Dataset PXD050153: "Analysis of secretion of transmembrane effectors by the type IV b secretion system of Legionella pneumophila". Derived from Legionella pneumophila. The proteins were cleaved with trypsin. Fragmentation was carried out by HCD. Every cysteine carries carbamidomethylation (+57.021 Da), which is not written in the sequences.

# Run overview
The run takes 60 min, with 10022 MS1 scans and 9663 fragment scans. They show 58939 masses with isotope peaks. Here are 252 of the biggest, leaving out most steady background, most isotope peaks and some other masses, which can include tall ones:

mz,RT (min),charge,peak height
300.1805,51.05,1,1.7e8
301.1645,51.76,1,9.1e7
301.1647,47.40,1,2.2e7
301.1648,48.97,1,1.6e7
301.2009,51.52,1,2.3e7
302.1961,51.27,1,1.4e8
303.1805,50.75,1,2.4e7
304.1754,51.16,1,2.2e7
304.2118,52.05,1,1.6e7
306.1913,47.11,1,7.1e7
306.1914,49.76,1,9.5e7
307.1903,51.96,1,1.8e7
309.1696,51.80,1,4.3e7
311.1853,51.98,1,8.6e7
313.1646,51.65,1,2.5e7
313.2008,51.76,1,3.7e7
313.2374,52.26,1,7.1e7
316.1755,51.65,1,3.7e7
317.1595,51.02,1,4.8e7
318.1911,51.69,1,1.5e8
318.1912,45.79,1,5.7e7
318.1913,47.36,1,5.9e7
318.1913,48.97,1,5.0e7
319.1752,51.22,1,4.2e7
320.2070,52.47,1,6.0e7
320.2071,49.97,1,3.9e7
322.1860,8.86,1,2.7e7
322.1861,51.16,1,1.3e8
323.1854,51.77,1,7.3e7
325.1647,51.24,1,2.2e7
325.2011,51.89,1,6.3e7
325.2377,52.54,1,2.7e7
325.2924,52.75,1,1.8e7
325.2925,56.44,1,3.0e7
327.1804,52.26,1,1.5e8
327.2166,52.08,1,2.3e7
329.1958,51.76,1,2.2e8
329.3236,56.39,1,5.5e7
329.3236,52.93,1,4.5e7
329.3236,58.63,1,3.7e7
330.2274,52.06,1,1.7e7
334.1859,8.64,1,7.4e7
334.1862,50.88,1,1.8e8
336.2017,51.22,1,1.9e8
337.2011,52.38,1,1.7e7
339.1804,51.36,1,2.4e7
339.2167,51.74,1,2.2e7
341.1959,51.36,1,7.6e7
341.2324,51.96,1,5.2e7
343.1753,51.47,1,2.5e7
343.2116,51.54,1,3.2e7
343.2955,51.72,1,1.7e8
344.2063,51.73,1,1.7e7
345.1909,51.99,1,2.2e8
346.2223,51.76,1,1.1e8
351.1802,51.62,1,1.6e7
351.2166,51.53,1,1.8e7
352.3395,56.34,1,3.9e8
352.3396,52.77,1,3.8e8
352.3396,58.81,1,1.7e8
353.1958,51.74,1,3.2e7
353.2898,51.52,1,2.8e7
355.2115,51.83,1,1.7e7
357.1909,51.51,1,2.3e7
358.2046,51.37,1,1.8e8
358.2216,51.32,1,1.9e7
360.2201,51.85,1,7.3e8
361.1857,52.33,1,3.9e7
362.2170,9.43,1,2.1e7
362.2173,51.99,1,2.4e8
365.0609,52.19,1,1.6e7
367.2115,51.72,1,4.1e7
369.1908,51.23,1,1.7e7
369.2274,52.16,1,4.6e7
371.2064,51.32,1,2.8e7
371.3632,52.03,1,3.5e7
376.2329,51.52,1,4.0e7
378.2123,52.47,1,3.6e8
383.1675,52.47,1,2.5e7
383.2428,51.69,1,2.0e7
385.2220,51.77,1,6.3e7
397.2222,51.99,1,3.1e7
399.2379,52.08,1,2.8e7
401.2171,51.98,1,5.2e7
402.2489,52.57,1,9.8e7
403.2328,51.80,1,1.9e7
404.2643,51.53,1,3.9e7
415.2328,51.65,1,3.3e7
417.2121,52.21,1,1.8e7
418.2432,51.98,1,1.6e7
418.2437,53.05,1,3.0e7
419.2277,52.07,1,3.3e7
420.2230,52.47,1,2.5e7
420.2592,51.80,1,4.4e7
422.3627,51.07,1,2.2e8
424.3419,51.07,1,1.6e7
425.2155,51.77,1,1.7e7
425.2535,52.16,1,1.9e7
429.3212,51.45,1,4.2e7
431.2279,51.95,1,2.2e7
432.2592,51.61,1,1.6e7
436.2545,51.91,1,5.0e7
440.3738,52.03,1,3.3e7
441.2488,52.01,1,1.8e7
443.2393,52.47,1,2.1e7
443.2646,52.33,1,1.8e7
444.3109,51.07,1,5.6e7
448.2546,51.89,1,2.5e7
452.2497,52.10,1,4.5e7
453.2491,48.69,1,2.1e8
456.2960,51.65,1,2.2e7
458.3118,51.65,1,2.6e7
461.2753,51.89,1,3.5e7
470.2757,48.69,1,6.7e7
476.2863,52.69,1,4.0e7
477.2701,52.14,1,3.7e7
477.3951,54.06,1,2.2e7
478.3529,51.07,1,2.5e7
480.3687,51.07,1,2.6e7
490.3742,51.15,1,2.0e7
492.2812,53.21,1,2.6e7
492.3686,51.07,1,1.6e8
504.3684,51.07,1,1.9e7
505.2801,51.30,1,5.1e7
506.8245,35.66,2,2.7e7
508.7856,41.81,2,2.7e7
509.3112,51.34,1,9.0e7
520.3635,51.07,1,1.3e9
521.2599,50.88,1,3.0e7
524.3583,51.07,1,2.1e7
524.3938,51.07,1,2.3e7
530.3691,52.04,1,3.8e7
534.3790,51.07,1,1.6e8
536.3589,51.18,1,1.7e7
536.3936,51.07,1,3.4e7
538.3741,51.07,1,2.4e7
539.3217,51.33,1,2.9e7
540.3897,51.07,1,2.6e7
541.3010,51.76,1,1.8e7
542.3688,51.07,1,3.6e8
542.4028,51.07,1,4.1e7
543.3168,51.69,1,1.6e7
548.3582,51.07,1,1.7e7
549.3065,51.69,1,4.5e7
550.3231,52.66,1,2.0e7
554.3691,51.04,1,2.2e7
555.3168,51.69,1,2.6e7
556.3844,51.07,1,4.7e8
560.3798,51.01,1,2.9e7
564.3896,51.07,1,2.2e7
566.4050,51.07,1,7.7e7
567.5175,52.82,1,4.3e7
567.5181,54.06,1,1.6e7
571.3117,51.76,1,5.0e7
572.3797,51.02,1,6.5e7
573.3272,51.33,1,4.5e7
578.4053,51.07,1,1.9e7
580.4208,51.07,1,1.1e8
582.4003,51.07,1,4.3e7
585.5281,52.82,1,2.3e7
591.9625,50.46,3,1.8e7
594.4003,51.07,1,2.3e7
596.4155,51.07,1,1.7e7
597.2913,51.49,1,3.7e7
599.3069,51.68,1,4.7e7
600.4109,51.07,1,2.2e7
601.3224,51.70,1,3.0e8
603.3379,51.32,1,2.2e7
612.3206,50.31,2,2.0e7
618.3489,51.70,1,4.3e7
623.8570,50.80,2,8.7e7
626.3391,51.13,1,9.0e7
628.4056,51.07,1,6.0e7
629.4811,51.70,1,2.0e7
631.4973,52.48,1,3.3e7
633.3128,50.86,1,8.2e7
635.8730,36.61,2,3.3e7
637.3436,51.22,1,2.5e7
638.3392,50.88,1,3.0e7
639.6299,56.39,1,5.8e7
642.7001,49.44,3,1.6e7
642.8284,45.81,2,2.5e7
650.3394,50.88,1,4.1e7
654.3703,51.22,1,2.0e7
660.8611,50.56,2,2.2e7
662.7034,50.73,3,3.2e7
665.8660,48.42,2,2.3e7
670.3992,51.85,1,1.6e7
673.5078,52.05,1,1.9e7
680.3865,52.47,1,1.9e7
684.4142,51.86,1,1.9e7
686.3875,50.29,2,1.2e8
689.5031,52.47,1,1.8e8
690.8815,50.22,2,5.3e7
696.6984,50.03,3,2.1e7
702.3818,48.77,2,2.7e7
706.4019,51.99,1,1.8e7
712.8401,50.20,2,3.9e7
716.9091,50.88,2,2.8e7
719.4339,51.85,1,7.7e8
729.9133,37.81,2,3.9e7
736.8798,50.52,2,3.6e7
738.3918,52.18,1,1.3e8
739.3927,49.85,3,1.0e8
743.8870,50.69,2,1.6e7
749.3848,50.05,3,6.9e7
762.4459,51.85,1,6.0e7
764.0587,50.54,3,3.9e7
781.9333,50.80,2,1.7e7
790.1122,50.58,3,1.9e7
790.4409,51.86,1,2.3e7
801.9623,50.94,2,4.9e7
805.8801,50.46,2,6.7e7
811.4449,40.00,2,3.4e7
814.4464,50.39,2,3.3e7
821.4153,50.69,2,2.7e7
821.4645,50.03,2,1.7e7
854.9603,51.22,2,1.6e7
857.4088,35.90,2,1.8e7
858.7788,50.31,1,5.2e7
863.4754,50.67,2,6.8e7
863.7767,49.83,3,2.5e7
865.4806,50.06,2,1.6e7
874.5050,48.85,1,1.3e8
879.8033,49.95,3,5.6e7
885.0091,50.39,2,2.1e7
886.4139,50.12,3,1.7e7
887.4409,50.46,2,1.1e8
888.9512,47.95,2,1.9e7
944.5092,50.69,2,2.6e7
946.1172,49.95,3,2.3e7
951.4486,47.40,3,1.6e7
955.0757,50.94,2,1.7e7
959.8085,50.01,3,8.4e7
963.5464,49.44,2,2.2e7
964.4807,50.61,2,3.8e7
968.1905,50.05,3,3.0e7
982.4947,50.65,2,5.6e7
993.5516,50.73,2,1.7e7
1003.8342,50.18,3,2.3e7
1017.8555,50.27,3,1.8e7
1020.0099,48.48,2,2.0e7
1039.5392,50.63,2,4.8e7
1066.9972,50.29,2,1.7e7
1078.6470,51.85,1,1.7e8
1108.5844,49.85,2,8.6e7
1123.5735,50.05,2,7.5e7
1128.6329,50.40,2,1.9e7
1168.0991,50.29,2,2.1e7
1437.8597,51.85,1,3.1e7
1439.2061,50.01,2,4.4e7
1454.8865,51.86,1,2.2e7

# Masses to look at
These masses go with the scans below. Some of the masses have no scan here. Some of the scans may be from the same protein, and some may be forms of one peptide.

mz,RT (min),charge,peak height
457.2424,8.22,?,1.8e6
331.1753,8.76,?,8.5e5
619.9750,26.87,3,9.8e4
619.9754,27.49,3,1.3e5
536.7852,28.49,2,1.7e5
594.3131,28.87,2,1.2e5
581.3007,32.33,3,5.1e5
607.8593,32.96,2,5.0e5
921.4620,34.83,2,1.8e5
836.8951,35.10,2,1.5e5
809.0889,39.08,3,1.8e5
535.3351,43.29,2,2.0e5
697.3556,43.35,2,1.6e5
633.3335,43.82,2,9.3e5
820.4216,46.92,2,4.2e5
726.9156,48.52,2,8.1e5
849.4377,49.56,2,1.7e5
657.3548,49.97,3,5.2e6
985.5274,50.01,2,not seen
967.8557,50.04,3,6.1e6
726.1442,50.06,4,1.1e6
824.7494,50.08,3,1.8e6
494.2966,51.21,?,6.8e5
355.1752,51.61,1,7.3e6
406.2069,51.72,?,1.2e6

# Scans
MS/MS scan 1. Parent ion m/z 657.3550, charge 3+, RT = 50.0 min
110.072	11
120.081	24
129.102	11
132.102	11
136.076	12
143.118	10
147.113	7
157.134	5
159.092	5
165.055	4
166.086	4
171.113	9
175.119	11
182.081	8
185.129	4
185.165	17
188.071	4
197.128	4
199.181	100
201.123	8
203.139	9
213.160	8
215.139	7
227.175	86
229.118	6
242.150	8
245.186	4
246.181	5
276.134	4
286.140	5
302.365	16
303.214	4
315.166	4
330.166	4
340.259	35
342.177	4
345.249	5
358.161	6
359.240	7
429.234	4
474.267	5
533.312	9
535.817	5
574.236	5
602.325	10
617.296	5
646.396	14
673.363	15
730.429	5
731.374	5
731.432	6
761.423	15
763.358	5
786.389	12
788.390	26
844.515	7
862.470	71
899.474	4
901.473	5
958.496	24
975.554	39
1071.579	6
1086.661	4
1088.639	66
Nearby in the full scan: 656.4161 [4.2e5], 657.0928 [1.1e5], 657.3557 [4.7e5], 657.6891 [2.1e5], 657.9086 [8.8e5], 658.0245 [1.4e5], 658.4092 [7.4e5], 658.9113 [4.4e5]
What each peak is: {"175.119": "y1", "359.240": "y3", "474.267": "y4", "602.325": "y5", "673.363": "y6", "788.390": "y7", "901.473": "y8", "958.496": "y9", "1071.579": "y10", "213.160": "b2", "429.234": "b4", "786.389": "b7", "899.474": "b8", "185.165": "a2"}
Proposed peptide: VISEIEDIIGLDAQDAIR, high
Source protein: Elongation factor 4 (lepA, Q5ZUD2)
Likely also present: LILITDLGMVVK, charge 2, m/z 657.91; its peaks: y1 147.113, b2 227.175, y2 246.181, b3 340.259, y3 345.249, y5 533.312, y6 646.396, y7 761.423, y8 862.470, y9 975.554, y10 1088.639

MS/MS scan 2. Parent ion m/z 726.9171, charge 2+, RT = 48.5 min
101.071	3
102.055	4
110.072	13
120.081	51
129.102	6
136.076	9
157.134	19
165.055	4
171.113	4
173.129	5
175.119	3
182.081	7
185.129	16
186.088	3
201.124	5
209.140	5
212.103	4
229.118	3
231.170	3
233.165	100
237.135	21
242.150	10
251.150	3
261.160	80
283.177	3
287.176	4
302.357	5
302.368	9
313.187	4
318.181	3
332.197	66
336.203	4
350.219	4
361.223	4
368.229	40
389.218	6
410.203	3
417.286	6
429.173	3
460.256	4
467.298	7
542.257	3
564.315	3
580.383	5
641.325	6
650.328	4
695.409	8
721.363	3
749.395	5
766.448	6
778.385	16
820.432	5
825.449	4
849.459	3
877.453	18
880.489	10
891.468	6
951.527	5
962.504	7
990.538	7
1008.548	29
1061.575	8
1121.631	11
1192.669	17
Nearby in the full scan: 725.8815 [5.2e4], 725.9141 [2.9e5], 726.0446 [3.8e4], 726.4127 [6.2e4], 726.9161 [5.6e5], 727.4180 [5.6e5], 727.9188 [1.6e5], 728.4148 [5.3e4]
What each peak is: {"231.170": "y2", "368.229": "y3", "467.298": "y4", "580.383": "y5", "695.409": "y6", "766.448": "y7", "880.489": "y8", "951.527": "y9", "1008.548": "y10", "1121.631": "y11", "1192.669": "y12", "261.160": "b2", "332.197": "b3", "350.219": "y3-H2O", "990.538": "y10-H2O", "233.165": "a2", "157.134": "int(IA-CO)", "171.113": "int(LG)", "185.129": "int(IA)", "186.088": "int(AN)", "201.124": "int(DL-CO)", "209.140": "int(VH-CO)", "229.118": "int(DL)", "237.135": "int(VH)", "242.150": "int(ALG)", "313.187": "int(ALGA)", "336.203": "int(VHV)", "110.072": "imm(H)", "120.081": "imm(F)"}
Proposed peptide: FIALGANADLVHVL, high
Source protein: 3-deoxy-D-manno-octulosonic acid transferase (JBJ86_05695, A0AAN5PH34)

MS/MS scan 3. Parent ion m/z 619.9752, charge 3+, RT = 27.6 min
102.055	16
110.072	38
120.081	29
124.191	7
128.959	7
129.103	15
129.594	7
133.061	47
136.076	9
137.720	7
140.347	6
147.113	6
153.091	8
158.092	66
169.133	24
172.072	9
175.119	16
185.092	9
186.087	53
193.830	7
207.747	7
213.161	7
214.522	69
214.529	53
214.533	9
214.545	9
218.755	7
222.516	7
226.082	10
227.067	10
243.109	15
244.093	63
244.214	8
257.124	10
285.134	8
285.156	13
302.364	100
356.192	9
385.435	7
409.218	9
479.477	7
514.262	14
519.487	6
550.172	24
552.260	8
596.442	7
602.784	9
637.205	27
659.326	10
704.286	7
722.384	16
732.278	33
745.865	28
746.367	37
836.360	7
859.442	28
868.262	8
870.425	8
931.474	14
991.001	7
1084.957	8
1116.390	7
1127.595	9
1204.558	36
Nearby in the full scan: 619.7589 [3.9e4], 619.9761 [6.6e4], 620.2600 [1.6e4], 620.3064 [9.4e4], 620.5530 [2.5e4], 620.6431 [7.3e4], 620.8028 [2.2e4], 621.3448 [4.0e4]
What each peak is: {"175.119": "y1", "409.218": "y3", "722.384": "y6", "859.442": "y7", "552.260": "y9++", "1204.558": "y10", "602.784": "y10++", "659.326": "y11++", "186.087": "b2", "257.124": "b3", "870.425": "b9", "158.092": "a2", "243.109": "int(AGN)", "285.156": "int(GNI)", "356.192": "int(AGNI)", "102.055": "imm(E)", "110.072": "imm(H)", "136.076": "imm(Y)"}
Proposed peptide: NAAGNIITDEHAEIAYR, medium; else NAAGNLITDEHAEIAYR, very low
Mass alone cannot separate the I and L versions.
Source protein: Alpha/beta fold hydrolase (JBJ86_04075, A0AAN5PGG6)

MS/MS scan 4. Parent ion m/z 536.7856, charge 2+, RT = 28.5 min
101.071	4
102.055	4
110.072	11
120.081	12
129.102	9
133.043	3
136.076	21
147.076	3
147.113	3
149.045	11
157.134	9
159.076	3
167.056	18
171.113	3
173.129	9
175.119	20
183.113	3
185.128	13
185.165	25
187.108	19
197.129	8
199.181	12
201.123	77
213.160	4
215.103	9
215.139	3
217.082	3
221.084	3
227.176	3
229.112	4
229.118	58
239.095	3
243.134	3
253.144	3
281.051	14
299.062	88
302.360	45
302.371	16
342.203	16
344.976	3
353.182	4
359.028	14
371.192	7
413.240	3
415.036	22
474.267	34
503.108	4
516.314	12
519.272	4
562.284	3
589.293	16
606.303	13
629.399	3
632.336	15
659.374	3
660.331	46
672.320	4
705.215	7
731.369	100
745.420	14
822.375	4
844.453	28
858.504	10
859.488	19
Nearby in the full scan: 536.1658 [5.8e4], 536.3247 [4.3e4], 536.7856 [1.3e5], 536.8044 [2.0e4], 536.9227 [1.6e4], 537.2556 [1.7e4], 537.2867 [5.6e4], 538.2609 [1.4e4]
What each peak is: {"175.119": "y1", "474.267": "y4", "589.293": "y5", "660.331": "y6", "731.369": "y7", "844.453": "y8", "229.118": "b2", "342.203": "b3", "413.240": "b4", "201.123": "a2", "157.134": "int(IA-CO)", "171.113": "int(GL)", "185.128": "int(IA)", "199.181": "int(LI-CO)", "227.176": "int(LI)", "102.055": "imm(E)"}
Proposed peptide: DLIAADGLER, high
Source protein: 2-oxoglutarate dehydrogenase E1 component (JBJ86_08275, A0AAN5PGQ1)
Likely also present: ELQLCAASESACIR, charge 3, m/z 536.59; its peaks: b2 243.134, b3 371.192, y4 519.272, y5 606.303, y7 822.375

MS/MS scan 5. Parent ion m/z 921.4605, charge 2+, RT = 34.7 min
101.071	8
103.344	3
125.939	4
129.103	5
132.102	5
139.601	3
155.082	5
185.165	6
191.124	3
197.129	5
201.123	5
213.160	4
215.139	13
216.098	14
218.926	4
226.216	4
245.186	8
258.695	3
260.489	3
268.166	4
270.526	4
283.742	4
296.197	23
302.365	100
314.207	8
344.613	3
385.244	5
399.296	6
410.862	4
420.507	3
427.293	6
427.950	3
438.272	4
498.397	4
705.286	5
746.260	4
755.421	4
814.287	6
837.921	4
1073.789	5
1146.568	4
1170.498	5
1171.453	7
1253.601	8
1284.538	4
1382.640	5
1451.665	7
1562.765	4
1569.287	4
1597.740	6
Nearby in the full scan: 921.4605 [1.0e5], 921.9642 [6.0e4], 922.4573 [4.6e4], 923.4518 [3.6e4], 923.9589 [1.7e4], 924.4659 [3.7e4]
What each peak is: {"132.102": "y1", "245.186": "y2", "215.139": "b2", "314.207": "b3", "427.293": "b4", "1253.601": "b12", "1382.640": "b13", "1597.740": "b15", "197.129": "b2-H2O", "296.197": "b3-H2O", "1451.665": "b14-H2O", "399.296": "a4", "385.244": "int(TVIA)", "101.071": "imm(Q)"}
Proposed peptide: LTVIAASTHDDEESQIL, fairly high
Source protein: 3-deoxy-D-manno-octulosonic acid transferase (JBJ86_05695, A0AAN5PH34)

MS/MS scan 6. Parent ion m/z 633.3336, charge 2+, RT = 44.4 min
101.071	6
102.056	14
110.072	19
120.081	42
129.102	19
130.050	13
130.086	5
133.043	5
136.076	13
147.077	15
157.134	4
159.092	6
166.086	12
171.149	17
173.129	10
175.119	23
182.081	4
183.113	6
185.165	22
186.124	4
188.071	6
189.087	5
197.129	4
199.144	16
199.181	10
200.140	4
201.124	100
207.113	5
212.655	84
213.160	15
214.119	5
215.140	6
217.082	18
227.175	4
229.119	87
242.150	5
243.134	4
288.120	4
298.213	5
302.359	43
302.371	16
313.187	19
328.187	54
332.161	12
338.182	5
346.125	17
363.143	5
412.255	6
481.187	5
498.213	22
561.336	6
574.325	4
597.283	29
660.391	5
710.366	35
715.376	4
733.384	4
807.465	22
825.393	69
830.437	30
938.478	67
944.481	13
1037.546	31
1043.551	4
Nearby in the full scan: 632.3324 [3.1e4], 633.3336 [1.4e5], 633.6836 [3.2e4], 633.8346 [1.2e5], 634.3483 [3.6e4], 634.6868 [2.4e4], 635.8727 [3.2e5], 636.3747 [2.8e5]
What each peak is: {"175.119": "y1", "338.182": "y2", "498.213": "y3", "597.283": "y4", "710.366": "y5", "825.393": "y6", "938.478": "y7", "1037.546": "y8", "229.119": "b2", "328.187": "b3", "481.187": "y3-NH3", "201.124": "a2", "185.165": "int(IV-CO)", "213.160": "int(IV)", "133.043": "imm(C(cam))", "136.076": "imm(Y)"}
Proposed peptide: DIVLDLVCYR, low; else DIVIDLVCYR, low
Mass alone cannot separate the I and L versions.
Source protein: 2-oxoglutarate dehydrogenase E1 component (JBJ86_08275, A0AAN5PGQ1)
Likely also present: VVNVPSFLVNPGDTVSVR, charge 3, m/z 633.68; its peaks: b2 199.144, b3 313.187, b4 412.255, y5 561.336, y7 733.384, y8 830.437, y9 944.481, y10 1043.551

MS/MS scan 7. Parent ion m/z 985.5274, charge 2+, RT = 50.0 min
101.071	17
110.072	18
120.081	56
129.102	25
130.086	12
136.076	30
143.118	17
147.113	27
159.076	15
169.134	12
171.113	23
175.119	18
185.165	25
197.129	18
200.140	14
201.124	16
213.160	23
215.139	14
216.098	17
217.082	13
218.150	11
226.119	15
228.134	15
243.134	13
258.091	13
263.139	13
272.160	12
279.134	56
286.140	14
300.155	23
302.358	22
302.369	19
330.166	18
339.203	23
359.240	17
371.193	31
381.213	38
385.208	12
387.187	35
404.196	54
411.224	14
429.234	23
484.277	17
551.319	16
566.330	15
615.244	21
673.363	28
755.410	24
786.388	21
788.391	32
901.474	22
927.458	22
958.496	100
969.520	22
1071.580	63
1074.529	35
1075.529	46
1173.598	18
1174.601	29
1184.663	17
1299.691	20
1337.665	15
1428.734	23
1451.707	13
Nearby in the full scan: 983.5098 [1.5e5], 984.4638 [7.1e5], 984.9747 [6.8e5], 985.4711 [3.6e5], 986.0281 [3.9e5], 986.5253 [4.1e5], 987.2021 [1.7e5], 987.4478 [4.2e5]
Same neutral mass as scan 1, at another charge and at about the same time. Recurring here: that scan's b7, y1, y3, y6, y7, y8, y9 and y10.
What each peak is: {"175.119": "y1", "359.240": "y3", "673.363": "y6", "788.391": "y7", "901.474": "y8", "958.496": "y9", "1071.580": "y10", "1184.663": "y11", "1299.691": "y12", "1428.734": "y13", "213.160": "b2", "429.234": "b4", "786.388": "b7", "411.224": "b4-H2O", "185.165": "a2", "286.140": "int(GLD)", "300.155": "int(LDA)", "330.166": "int(ISE)", "101.071": "imm(Q)"}
Proposed peptide: VISEIEDIIGLDAQDAIR, high
Source protein: Elongation factor 4 (lepA, Q5ZUD2)
Likely also present: TGLDMNYVFGNGFGIYAK, charge 2, m/z 983.97; its peaks: y1 147.113, b2 159.076, y2 218.150, b3 272.160, y3 381.213, b4 387.187, y5 551.319, y7 755.410

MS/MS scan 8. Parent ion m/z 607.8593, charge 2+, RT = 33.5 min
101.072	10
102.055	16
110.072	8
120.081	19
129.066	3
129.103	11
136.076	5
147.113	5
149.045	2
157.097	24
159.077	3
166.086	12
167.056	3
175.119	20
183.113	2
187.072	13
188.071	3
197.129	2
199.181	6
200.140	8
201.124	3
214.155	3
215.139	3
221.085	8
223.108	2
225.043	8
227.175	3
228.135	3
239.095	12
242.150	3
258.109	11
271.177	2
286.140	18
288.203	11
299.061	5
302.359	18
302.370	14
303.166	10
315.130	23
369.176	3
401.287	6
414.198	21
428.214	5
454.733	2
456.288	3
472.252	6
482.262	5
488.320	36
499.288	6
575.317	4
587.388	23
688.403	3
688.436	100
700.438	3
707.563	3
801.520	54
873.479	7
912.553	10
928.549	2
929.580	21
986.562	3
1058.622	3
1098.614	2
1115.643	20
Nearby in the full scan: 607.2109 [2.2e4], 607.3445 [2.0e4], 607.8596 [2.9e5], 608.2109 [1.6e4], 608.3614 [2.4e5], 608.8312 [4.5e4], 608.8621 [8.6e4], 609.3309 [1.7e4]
What each peak is: {"175.119": "y1", "288.203": "y2", "401.287": "y3", "488.320": "y4", "587.388": "y5", "688.436": "y6", "801.520": "y7", "929.580": "y8", "1058.622": "y9", "1115.643": "y10", "157.097": "b2", "286.140": "b3", "414.198": "b4", "271.177": "y2-NH3", "912.553": "y8-NH3", "456.288": "y8-H2O++", "1098.614": "y10-NH3", "129.103": "a2", "159.077": "int(GE-CO)", "183.113": "int(TV-H2O)", "187.072": "int(GE)", "197.129": "int(IT-H2O)", "199.181": "int(IL-CO)", "201.124": "int(TV)", "214.155": "int(QI-CO)", "215.139": "int(IT)", "227.175": "int(IL)", "242.150": "int(QI)", "258.109": "int(EQ)", "315.130": "int(GEQ)", "428.214": "int(GEQI)", "101.072": "imm(Q)", "102.055": "imm(E)"}
Proposed peptide: VGEQITVSILR, low; else VGEQITVSIIR, low
Mass alone cannot separate the I and L versions.
Source protein: Trypsin-like peptidase domain-containing protein (JBK99_10065, A0A2S8CCL6)

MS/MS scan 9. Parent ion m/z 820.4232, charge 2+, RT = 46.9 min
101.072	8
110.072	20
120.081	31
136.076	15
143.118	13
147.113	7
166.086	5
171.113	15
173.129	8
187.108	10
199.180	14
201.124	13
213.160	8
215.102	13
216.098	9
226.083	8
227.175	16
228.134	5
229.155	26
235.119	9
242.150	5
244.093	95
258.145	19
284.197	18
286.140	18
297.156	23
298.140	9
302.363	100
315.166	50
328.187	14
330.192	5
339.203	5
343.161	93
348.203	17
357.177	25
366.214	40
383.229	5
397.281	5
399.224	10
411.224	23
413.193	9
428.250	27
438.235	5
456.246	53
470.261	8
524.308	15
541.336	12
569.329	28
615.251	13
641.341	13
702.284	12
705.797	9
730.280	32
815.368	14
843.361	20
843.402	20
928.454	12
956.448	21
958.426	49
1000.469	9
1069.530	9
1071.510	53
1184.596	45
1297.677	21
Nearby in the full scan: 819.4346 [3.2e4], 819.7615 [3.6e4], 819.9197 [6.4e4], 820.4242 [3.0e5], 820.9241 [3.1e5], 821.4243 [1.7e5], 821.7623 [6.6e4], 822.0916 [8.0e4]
What each peak is: {"229.155": "y2", "366.214": "y3", "641.341": "y5", "843.402": "y7", "958.426": "y8", "1071.510": "y9", "1184.596": "y10", "1297.677": "y11", "244.093": "b3", "343.161": "b4", "456.246": "b5", "569.329": "b6", "348.203": "y3-H2O", "226.083": "b3-H2O", "438.235": "b5-H2O", "216.098": "a3", "315.166": "a4", "428.250": "a5", "541.336": "a6", "143.118": "int(AV-CO)", "171.113": "int(AV)", "199.180": "int(IL-CO)", "213.160": "int(VI)", "227.175": "int(IL)", "235.119": "int(HP)", "284.197": "int(AVI)", "286.140": "int(DAV)", "397.281": "int(AVIL)", "399.224": "int(DAVI)", "413.193": "int(FQH)", "101.072": "imm(Q)", "110.072": "imm(H)", "120.081": "imm(F)"}
Proposed peptide: GDAVILLDSDFQHPL, high
Source protein: Glycosyltransferase (JBJ86_06435, A0AAN5PHC5)

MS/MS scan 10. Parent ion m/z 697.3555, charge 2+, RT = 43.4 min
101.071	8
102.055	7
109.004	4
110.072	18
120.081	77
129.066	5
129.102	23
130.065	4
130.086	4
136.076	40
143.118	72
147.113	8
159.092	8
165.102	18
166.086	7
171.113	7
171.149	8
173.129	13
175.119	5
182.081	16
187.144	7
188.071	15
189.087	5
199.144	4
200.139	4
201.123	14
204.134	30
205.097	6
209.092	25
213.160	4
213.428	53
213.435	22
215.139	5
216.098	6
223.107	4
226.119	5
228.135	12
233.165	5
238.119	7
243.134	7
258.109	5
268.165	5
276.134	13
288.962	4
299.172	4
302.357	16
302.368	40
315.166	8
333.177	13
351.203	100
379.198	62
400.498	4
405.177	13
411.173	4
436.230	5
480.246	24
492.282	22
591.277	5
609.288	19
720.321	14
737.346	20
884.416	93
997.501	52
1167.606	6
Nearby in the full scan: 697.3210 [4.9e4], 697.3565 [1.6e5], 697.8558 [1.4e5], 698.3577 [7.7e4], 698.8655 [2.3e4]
What each peak is: {"147.113": "y1", "204.134": "y2", "333.177": "y3", "480.246": "y4", "609.288": "y5", "737.346": "y6", "884.416": "y7", "997.501": "y8", "1167.606": "y10", "129.102": "y1-H2O", "130.086": "y1-NH3", "315.166": "y3-H2O", "591.277": "y5-H2O", "720.321": "y6-NH3", "209.092": "b2-H2O", "379.198": "b4-H2O", "492.282": "b5-H2O", "102.055": "a1", "143.118": "int(GL-CO)", "171.113": "int(GL)", "258.109": "int(QE)", "268.165": "int(PGL)", "276.134": "int(FQ)", "405.177": "int(FQE)", "101.071": "imm(Q)", "120.081": "imm(F)"}
Proposed peptide: EPGLLFQEFEGK, high
Source protein: 2-oxoglutarate dehydrogenase E1 component (JBJ86_08275, A0AAN5PGQ1)

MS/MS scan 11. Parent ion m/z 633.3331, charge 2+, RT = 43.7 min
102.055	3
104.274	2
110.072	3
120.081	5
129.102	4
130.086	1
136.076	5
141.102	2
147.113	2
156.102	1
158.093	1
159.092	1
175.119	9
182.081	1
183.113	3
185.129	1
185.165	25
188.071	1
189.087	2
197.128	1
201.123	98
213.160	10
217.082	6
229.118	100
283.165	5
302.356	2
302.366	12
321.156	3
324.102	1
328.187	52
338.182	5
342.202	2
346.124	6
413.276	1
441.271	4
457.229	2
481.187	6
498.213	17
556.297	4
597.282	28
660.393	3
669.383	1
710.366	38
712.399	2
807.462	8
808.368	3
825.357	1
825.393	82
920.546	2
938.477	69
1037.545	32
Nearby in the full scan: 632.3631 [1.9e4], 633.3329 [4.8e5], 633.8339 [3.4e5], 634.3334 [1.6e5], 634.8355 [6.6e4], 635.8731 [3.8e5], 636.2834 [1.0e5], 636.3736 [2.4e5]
What each peak is: {"175.119": "y1", "338.182": "y2", "498.213": "y3", "597.282": "y4", "710.366": "y5", "825.393": "y6", "938.477": "y7", "1037.545": "y8", "229.118": "b2", "328.187": "b3", "441.271": "b4", "556.297": "b5", "669.383": "b6", "158.093": "y1-NH3", "321.156": "y2-NH3", "481.187": "y3-NH3", "808.368": "y6-NH3", "201.123": "a2", "413.276": "a4", "185.165": "int(IV-CO)", "213.160": "int(IV)", "324.102": "int(CY)", "342.202": "int(LDL)", "136.076": "imm(Y)"}
Proposed peptide: DIVLDLVCYR, low; else DIVIDLVCYR, low
Mass alone cannot separate the I and L versions.
Source protein: 2-oxoglutarate dehydrogenase E1 component (JBJ86_08275, A0AAN5PGQ1)

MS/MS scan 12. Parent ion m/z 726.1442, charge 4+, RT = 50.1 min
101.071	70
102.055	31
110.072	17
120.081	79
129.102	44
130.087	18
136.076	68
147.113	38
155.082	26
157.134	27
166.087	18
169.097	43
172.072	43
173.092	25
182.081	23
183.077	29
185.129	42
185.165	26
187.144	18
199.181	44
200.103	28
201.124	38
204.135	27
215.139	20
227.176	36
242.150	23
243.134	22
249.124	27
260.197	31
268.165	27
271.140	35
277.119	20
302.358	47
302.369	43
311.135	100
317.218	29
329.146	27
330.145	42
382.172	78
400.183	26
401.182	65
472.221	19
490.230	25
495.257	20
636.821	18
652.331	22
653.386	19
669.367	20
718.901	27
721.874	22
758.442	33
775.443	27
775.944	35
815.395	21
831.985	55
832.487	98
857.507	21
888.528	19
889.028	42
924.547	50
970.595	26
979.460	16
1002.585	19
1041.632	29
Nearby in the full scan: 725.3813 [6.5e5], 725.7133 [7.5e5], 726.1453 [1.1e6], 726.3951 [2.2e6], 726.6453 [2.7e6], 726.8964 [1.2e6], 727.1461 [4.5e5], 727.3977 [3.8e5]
What each peak is: {"147.113": "y1", "204.135": "y2", "317.218": "y3", "758.442": "y7", "857.507": "y8", "970.595": "y9", "1041.632": "y10", "277.119": "b2", "490.230": "b5", "129.102": "y1-H2O", "130.087": "y1-NH3", "330.145": "b3-H2O", "401.182": "b4-H2O", "472.221": "b5-H2O", "102.055": "a1", "249.124": "a2", "268.165": "int(PAV)", "311.135": "int(AEQ-H2O)", "329.146": "int(AEQ)", "101.071": "imm(Q)", "110.072": "imm(H)", "120.081": "imm(F)"}
Proposed peptide: EFAAAPAVGSPGLHAEQQVALVEQALLGK, fairly high
Source protein: 2-oxoglutarate dehydrogenase E1 component (JBJ86_08275, A0AAN5PGQ1)

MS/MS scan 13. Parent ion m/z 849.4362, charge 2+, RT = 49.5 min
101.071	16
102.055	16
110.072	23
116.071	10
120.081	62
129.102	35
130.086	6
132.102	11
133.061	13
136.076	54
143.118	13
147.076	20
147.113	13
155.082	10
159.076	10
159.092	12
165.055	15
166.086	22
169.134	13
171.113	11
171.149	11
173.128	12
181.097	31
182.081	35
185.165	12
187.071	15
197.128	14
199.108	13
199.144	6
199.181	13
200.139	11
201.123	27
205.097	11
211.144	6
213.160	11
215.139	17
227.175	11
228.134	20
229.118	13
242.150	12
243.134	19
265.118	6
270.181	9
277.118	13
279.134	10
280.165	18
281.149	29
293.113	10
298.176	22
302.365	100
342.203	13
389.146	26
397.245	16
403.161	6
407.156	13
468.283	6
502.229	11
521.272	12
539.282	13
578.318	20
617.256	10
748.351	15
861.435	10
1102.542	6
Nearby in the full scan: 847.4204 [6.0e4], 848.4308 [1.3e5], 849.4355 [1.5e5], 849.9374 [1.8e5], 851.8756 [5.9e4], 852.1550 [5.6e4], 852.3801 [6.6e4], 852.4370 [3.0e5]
What each peak is: {"182.081": "y1", "281.149": "y2", "578.318": "y5", "293.113": "b2", "407.156": "b3", "748.351": "b6", "861.435": "b7", "389.146": "b3-H2O", "502.229": "b4-H2O", "617.256": "b5-H2O", "1102.542": "b10-H2O", "102.055": "a1", "265.118": "a2", "280.165": "int(PTV-H2O)", "298.176": "int(PTV)", "342.203": "int(LDL)", "397.245": "int(PTVV)", "136.076": "imm(Y)"}
Proposed peptide: EYNLDLISTAPTVVY, high
Source protein: Elongation factor 4 (lepA, Q5ZUD2)

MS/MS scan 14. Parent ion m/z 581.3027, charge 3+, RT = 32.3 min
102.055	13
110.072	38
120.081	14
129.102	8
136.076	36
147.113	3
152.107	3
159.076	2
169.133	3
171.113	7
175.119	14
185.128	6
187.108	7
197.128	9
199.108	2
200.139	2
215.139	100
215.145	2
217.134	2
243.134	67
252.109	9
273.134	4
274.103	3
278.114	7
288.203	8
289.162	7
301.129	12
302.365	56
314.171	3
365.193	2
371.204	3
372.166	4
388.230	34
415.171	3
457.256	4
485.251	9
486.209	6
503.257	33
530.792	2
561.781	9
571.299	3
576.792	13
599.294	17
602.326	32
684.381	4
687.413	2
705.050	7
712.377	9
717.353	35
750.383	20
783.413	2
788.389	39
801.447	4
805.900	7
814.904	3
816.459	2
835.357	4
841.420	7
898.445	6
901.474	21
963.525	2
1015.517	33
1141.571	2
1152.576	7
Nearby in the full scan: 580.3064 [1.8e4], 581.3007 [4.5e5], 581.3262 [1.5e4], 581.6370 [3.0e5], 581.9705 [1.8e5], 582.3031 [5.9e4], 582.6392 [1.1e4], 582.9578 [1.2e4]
What each peak is: {"175.119": "y1", "289.162": "y2", "388.230": "y3", "503.257": "y4", "602.326": "y5", "717.353": "y6", "788.389": "y7", "901.474": "y8", "1015.517": "y9", "1152.576": "y10", "576.792": "y10++", "750.383": "y13++", "814.904": "y14++", "243.134": "b2", "841.420": "b7", "371.204": "y3-NH3", "485.251": "y4-H2O", "805.900": "y14-H2O++", "561.781": "b10-H2O++", "215.139": "a2", "185.128": "int(LA)", "252.109": "int(HN)", "273.134": "int(YH-CO)", "301.129": "int(YH)", "314.171": "int(ELA)", "365.193": "int(HNL)", "372.166": "int(AYH)", "415.171": "int(YHN)", "486.209": "int(AYHN)", "102.055": "imm(E)", "110.072": "imm(H)", "136.076": "imm(Y)"}
Proposed peptide: LELAYHNLADVDVNR, high
Source protein: 2-oxoglutarate dehydrogenase E1 component (JBJ86_08275, A0AAN5PGQ1)

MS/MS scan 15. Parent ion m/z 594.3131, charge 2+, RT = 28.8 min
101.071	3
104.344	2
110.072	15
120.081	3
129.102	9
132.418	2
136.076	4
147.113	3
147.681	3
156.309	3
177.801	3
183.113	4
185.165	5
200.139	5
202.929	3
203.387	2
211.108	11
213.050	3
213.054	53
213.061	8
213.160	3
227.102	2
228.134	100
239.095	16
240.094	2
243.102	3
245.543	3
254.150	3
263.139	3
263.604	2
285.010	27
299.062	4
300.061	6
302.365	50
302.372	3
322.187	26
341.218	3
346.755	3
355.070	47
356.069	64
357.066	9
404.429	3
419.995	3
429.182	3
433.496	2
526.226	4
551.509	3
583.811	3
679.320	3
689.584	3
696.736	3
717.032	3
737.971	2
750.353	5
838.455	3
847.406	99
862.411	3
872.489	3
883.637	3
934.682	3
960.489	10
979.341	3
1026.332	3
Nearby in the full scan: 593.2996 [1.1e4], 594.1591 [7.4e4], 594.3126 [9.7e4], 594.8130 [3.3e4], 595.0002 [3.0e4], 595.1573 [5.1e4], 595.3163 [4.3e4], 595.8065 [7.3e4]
What each peak is: {"322.187": "y2", "679.320": "y6", "750.353": "y7", "847.406": "y8", "960.489": "y9", "228.134": "b2", "341.218": "b3", "211.108": "b2-NH3", "200.139": "a2", "526.226": "int(PANAGD)", "120.081": "imm(F)"}
Proposed peptide: INIPANAGDFR, high
Source protein: Glycosyltransferase (JBJ86_06435, A0AAN5PHC5)

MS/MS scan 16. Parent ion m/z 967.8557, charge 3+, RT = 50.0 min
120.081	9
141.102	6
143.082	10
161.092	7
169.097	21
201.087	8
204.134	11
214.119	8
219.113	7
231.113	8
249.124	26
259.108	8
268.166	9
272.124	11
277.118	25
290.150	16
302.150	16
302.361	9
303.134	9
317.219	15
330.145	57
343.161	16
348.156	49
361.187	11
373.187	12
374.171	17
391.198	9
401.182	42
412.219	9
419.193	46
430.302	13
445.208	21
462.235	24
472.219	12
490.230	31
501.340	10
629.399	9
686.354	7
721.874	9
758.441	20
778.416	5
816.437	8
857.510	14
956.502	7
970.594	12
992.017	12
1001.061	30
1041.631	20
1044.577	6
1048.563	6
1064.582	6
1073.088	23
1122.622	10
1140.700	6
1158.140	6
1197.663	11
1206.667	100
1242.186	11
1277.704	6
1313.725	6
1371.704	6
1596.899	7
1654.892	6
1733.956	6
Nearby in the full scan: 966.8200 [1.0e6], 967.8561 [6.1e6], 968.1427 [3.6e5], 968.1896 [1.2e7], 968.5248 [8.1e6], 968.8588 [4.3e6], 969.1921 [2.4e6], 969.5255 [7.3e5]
Same neutral mass as scan 12, at another charge and at about the same time. The peaks in common include scan 12's b2, b5, y2, y3, y7, y8, y9 and y10.
What each peak is: {"204.134": "y2", "317.219": "y3", "430.302": "y4", "501.340": "y5", "629.399": "y6", "758.441": "y7", "857.510": "y8", "970.594": "y9", "1041.631": "y10", "1140.700": "y11", "1596.899": "y15", "1733.956": "y16", "1001.061": "y19++", "1044.577": "y20++", "1073.088": "y21++", "1122.622": "y22++", "1158.140": "y23++", "1206.667": "y24++", "1242.186": "y25++", "1277.704": "y26++", "277.118": "b2", "348.156": "b3", "419.193": "b4", "490.230": "b5", "1064.582": "y21-NH3++", "1197.663": "y24-H2O++", "259.108": "b2-H2O", "330.145": "b3-H2O", "401.182": "b4-H2O", "472.219": "b5-H2O", "249.124": "a2", "391.198": "a4", "462.235": "a5", "141.102": "int(AP-CO)", "143.082": "int(AA)", "169.097": "int(AP)", "201.087": "int(AE)", "214.119": "int(AAA)", "219.113": "int(FA)", "268.166": "int(PAV)", "290.150": "int(FAA)", "361.187": "int(FAAA)", "412.219": "int(PAVGS)", "120.081": "imm(F)"}
Proposed peptide: EFAAAPAVGSPGLHAEQQVALVEQALLGK, high
Source protein: 2-oxoglutarate dehydrogenase E1 component (JBJ86_08275, A0AAN5PGQ1)

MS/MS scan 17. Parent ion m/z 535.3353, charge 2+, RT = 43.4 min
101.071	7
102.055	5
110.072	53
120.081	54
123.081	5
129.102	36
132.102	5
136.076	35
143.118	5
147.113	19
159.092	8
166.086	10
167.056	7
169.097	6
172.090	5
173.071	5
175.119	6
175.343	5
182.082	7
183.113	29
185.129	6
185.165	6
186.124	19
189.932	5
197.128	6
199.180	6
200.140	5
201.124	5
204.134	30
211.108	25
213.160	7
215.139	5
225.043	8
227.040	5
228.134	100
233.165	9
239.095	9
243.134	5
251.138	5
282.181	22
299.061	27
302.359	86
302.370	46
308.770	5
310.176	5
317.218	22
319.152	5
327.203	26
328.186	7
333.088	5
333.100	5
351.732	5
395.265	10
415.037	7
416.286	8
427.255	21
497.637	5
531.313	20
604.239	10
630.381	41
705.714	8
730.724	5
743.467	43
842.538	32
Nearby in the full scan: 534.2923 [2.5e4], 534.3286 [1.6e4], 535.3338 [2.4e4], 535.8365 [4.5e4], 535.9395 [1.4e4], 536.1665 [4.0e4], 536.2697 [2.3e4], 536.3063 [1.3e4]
What each peak is: {"147.113": "y1", "204.134": "y2", "317.218": "y3", "416.286": "y4", "531.313": "y5", "630.381": "y6", "743.467": "y7", "842.538": "y8", "228.134": "b2", "327.203": "b3", "129.102": "y1-H2O", "186.124": "y2-H2O", "211.108": "b2-NH3", "310.176": "b3-NH3", "200.140": "a2", "328.186": "int(LVN(deam))", "427.255": "int(VLVN(deam))"}
Proposed peptide: LNVLVN(deam)VLGK, high
Source protein: 2-oxoglutarate dehydrogenase E1 component (JBJ86_08275, A0AAN5PGQ1)

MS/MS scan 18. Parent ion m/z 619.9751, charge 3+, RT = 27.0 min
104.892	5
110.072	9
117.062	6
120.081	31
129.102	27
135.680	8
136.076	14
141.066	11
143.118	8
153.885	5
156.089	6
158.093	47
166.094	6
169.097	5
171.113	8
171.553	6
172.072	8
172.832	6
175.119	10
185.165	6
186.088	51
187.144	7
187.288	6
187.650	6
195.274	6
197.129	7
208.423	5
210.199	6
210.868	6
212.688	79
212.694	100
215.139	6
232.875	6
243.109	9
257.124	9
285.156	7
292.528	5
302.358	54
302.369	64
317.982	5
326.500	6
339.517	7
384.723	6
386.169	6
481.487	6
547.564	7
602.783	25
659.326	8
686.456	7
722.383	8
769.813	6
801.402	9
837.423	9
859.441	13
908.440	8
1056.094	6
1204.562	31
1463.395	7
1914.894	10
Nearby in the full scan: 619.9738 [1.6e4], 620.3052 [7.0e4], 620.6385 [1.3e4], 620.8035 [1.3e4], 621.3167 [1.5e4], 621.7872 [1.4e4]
What each peak is: {"175.119": "y1", "722.383": "y6", "859.441": "y7", "1204.562": "y10", "602.783": "y10++", "659.326": "y11++", "801.402": "y14++", "186.088": "b2", "257.124": "b3", "158.093": "a2", "243.109": "int(AGN)", "285.156": "int(GNI)", "110.072": "imm(H)", "136.076": "imm(Y)"}
Proposed peptide: NAAGNIITDEHAEIAYR, low; else NAAGNLITDEHAEIAYR, very low
Mass alone cannot separate the I and L versions.
Source protein: Alpha/beta fold hydrolase (JBJ86_04075, A0AAN5PGG6)

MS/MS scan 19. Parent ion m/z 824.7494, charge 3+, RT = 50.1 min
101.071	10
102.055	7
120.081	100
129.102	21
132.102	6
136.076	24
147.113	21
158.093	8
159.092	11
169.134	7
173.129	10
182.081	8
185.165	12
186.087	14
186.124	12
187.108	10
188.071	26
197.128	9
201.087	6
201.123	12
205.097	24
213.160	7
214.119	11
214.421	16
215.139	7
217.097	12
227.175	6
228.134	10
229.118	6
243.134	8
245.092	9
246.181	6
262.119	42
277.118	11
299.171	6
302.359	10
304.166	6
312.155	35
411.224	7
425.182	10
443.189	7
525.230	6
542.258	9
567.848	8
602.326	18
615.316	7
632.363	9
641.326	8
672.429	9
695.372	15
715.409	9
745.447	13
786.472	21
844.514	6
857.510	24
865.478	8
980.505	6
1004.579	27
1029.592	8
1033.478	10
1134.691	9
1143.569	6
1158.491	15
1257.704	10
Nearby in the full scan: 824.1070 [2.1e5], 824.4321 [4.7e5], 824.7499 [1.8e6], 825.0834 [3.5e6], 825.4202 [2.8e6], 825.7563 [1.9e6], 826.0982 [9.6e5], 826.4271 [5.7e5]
What each peak is: {"147.113": "y1", "632.363": "y5", "745.447": "y6", "844.514": "y7", "1029.592": "y9", "1257.704": "y11", "262.119": "b2", "425.182": "b3", "129.102": "y1-H2O", "980.505": "y17-NH3++", "245.092": "b2-NH3", "299.171": "int(LNA)", "102.055": "imm(E)", "120.081": "imm(F)", "136.076": "imm(Y)"}
Proposed peptide: FNYAEEFNSLDLNAVIEDLKK, fairly high
Source protein: Catalase-peroxidase 2 (katG2, Q9WXB9)

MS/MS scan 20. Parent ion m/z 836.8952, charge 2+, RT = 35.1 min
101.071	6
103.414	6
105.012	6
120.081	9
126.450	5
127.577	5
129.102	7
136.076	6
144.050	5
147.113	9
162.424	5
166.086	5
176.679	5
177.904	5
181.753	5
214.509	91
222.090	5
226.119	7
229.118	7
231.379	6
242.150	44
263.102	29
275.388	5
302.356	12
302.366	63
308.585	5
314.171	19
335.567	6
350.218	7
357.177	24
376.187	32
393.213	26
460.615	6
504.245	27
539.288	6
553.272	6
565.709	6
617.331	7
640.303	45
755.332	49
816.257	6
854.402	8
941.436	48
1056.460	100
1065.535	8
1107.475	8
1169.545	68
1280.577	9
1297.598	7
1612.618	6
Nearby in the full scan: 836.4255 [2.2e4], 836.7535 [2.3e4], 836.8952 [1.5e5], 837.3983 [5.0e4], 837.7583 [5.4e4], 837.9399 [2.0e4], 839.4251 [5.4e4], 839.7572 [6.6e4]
What each peak is: {"553.272": "y4", "640.303": "y5", "755.332": "y6", "854.402": "y7", "941.436": "y8", "1056.460": "y9", "1169.545": "y10", "1297.598": "y11", "263.102": "b2", "376.187": "b3", "504.245": "b4", "617.331": "b5", "1280.577": "y11-NH3", "229.118": "int(DL)", "242.150": "int(LQ)", "357.177": "int(DLQ)", "101.071": "imm(Q)", "120.081": "imm(F)", "136.076": "imm(Y)"}
Proposed peptide: FDLQIDSVDSSQYR, high
Source protein: 3-deoxy-D-manno-octulosonic acid transferase (JBJ86_05695, A0AAN5PH34)

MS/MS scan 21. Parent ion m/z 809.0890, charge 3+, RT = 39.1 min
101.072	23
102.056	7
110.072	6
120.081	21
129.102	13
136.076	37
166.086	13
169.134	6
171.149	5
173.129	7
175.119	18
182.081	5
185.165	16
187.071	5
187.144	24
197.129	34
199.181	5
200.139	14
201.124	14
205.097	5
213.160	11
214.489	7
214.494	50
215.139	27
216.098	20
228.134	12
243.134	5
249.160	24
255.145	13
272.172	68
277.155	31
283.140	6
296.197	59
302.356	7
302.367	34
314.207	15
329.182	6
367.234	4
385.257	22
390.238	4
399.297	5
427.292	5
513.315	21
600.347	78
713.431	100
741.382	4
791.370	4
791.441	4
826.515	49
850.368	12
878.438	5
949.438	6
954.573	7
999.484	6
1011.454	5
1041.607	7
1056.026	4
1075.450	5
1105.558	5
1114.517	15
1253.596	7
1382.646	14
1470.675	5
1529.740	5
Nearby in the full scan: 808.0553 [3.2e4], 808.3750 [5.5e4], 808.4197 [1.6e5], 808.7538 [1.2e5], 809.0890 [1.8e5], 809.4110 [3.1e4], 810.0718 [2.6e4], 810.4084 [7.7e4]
What each peak is: {"175.119": "y1", "272.172": "y2", "385.257": "y3", "513.315": "y4", "600.347": "y5", "713.431": "y6", "826.515": "y7", "954.573": "y8", "1041.607": "y9", "1529.740": "y13", "215.139": "b2", "314.207": "b3", "427.292": "b4", "1253.596": "b12", "1382.646": "b13", "255.145": "y2-NH3", "197.129": "b2-H2O", "296.197": "b3-H2O", "187.144": "a2", "399.297": "a4", "173.129": "int(TV-CO)", "185.165": "int(VI-CO)", "201.124": "int(TV)", "213.160": "int(VI)", "216.098": "int(SQ)", "329.182": "int(SQI)", "101.072": "imm(Q)", "102.056": "imm(E)", "110.072": "imm(H)"}
Proposed peptide: LTVIAASTHDDEESQILSQLPR selected as M+2, high
Source protein: 3-deoxy-D-manno-octulosonic acid transferase (JBJ86_05695, A0AAN5PH34)

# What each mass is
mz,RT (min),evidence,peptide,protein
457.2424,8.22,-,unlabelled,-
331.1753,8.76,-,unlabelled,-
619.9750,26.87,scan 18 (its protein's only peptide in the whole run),NAAGNIITDEHAEIAYR (I or L uncertain),Alpha/beta fold hydrolase (A0AAN5PGG6) (rests on one peptide)
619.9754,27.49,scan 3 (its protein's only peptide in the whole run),NAAGNIITDEHAEIAYR (I or L uncertain),Alpha/beta fold hydrolase (A0AAN5PGG6) (rests on one peptide)
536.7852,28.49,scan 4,DLIAADGLER,2-oxoglutarate dehydrogenase E1 component (A0AAN5PGQ1)
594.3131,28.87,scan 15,INIPANAGDFR,Glycosyltransferase (A0AAN5PHC5)
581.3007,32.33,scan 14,LELAYHNLADVDVNR,2-oxoglutarate dehydrogenase E1 component (A0AAN5PGQ1)
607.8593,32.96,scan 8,VGEQITVSILR (I or L uncertain),Trypsin-like peptidase domain-containing protein (A0A2S8CCL6)
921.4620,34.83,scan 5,LTVIAASTHDDEESQIL,3-deoxy-D-manno-octulosonic acid transferase (A0AAN5PH34)
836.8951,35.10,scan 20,FDLQIDSVDSSQYR,3-deoxy-D-manno-octulosonic acid transferase (A0AAN5PH34)
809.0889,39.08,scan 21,LTVIAASTHDDEESQILSQLPR selected as M+2,3-deoxy-D-manno-octulosonic acid transferase (A0AAN5PH34)
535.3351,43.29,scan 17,LNVLVN(deam)VLGK,2-oxoglutarate dehydrogenase E1 component (A0AAN5PGQ1)
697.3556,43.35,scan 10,EPGLLFQEFEGK,2-oxoglutarate dehydrogenase E1 component (A0AAN5PGQ1)
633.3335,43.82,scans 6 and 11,DIVLDLVCYR (I or L uncertain),2-oxoglutarate dehydrogenase E1 component (A0AAN5PGQ1)
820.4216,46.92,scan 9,GDAVILLDSDFQHPL,Glycosyltransferase (A0AAN5PHC5)
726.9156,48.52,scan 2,FIALGANADLVHVL,3-deoxy-D-manno-octulosonic acid transferase (A0AAN5PH34)
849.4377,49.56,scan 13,EYNLDLISTAPTVVY,lepA
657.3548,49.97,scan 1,VISEIEDIIGLDAQDAIR,lepA
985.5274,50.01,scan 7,VISEIEDIIGLDAQDAIR,lepA
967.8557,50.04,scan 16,EFAAAPAVGSPGLHAEQQVALVEQALLGK,2-oxoglutarate dehydrogenase E1 component (A0AAN5PGQ1)
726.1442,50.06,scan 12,EFAAAPAVGSPGLHAEQQVALVEQALLGK,2-oxoglutarate dehydrogenase E1 component (A0AAN5PGQ1)
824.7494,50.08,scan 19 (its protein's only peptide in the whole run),FNYAEEFNSLDLNAVIEDLKK,katG2 (rests on one peptide)
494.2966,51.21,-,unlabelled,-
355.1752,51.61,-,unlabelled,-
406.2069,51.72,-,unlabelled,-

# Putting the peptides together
- Scans 1, 7 and 13: 2 peptides of Elongation factor 4 (lepA, Q5ZUD2). These scans cover residues 155-172 and 370-384 of its 610 residues.
- Scans 2, 5, 20 and 21: 4 peptides of 3-deoxy-D-manno-octulosonic acid transferase (JBJ86_05695, A0AAN5PH34). These scans cover residues 190-203, 208-221 and 232-253 of its 421 residues.
- Scans 4, 6, 10, 11, 12, 14, 16 and 17: 6 peptides of 2-oxoglutarate dehydrogenase E1 component (JBJ86_08275, A0AAN5PGQ1). These scans cover residues 128-142, 212-221, 270-291, 454-463 and 915-943 of its 944 residues.
- Scans 9 and 15: 2 peptides of Glycosyltransferase (JBJ86_06435, A0AAN5PHC5). These scans cover residues 116-130 and 178-188 of its 343 residues.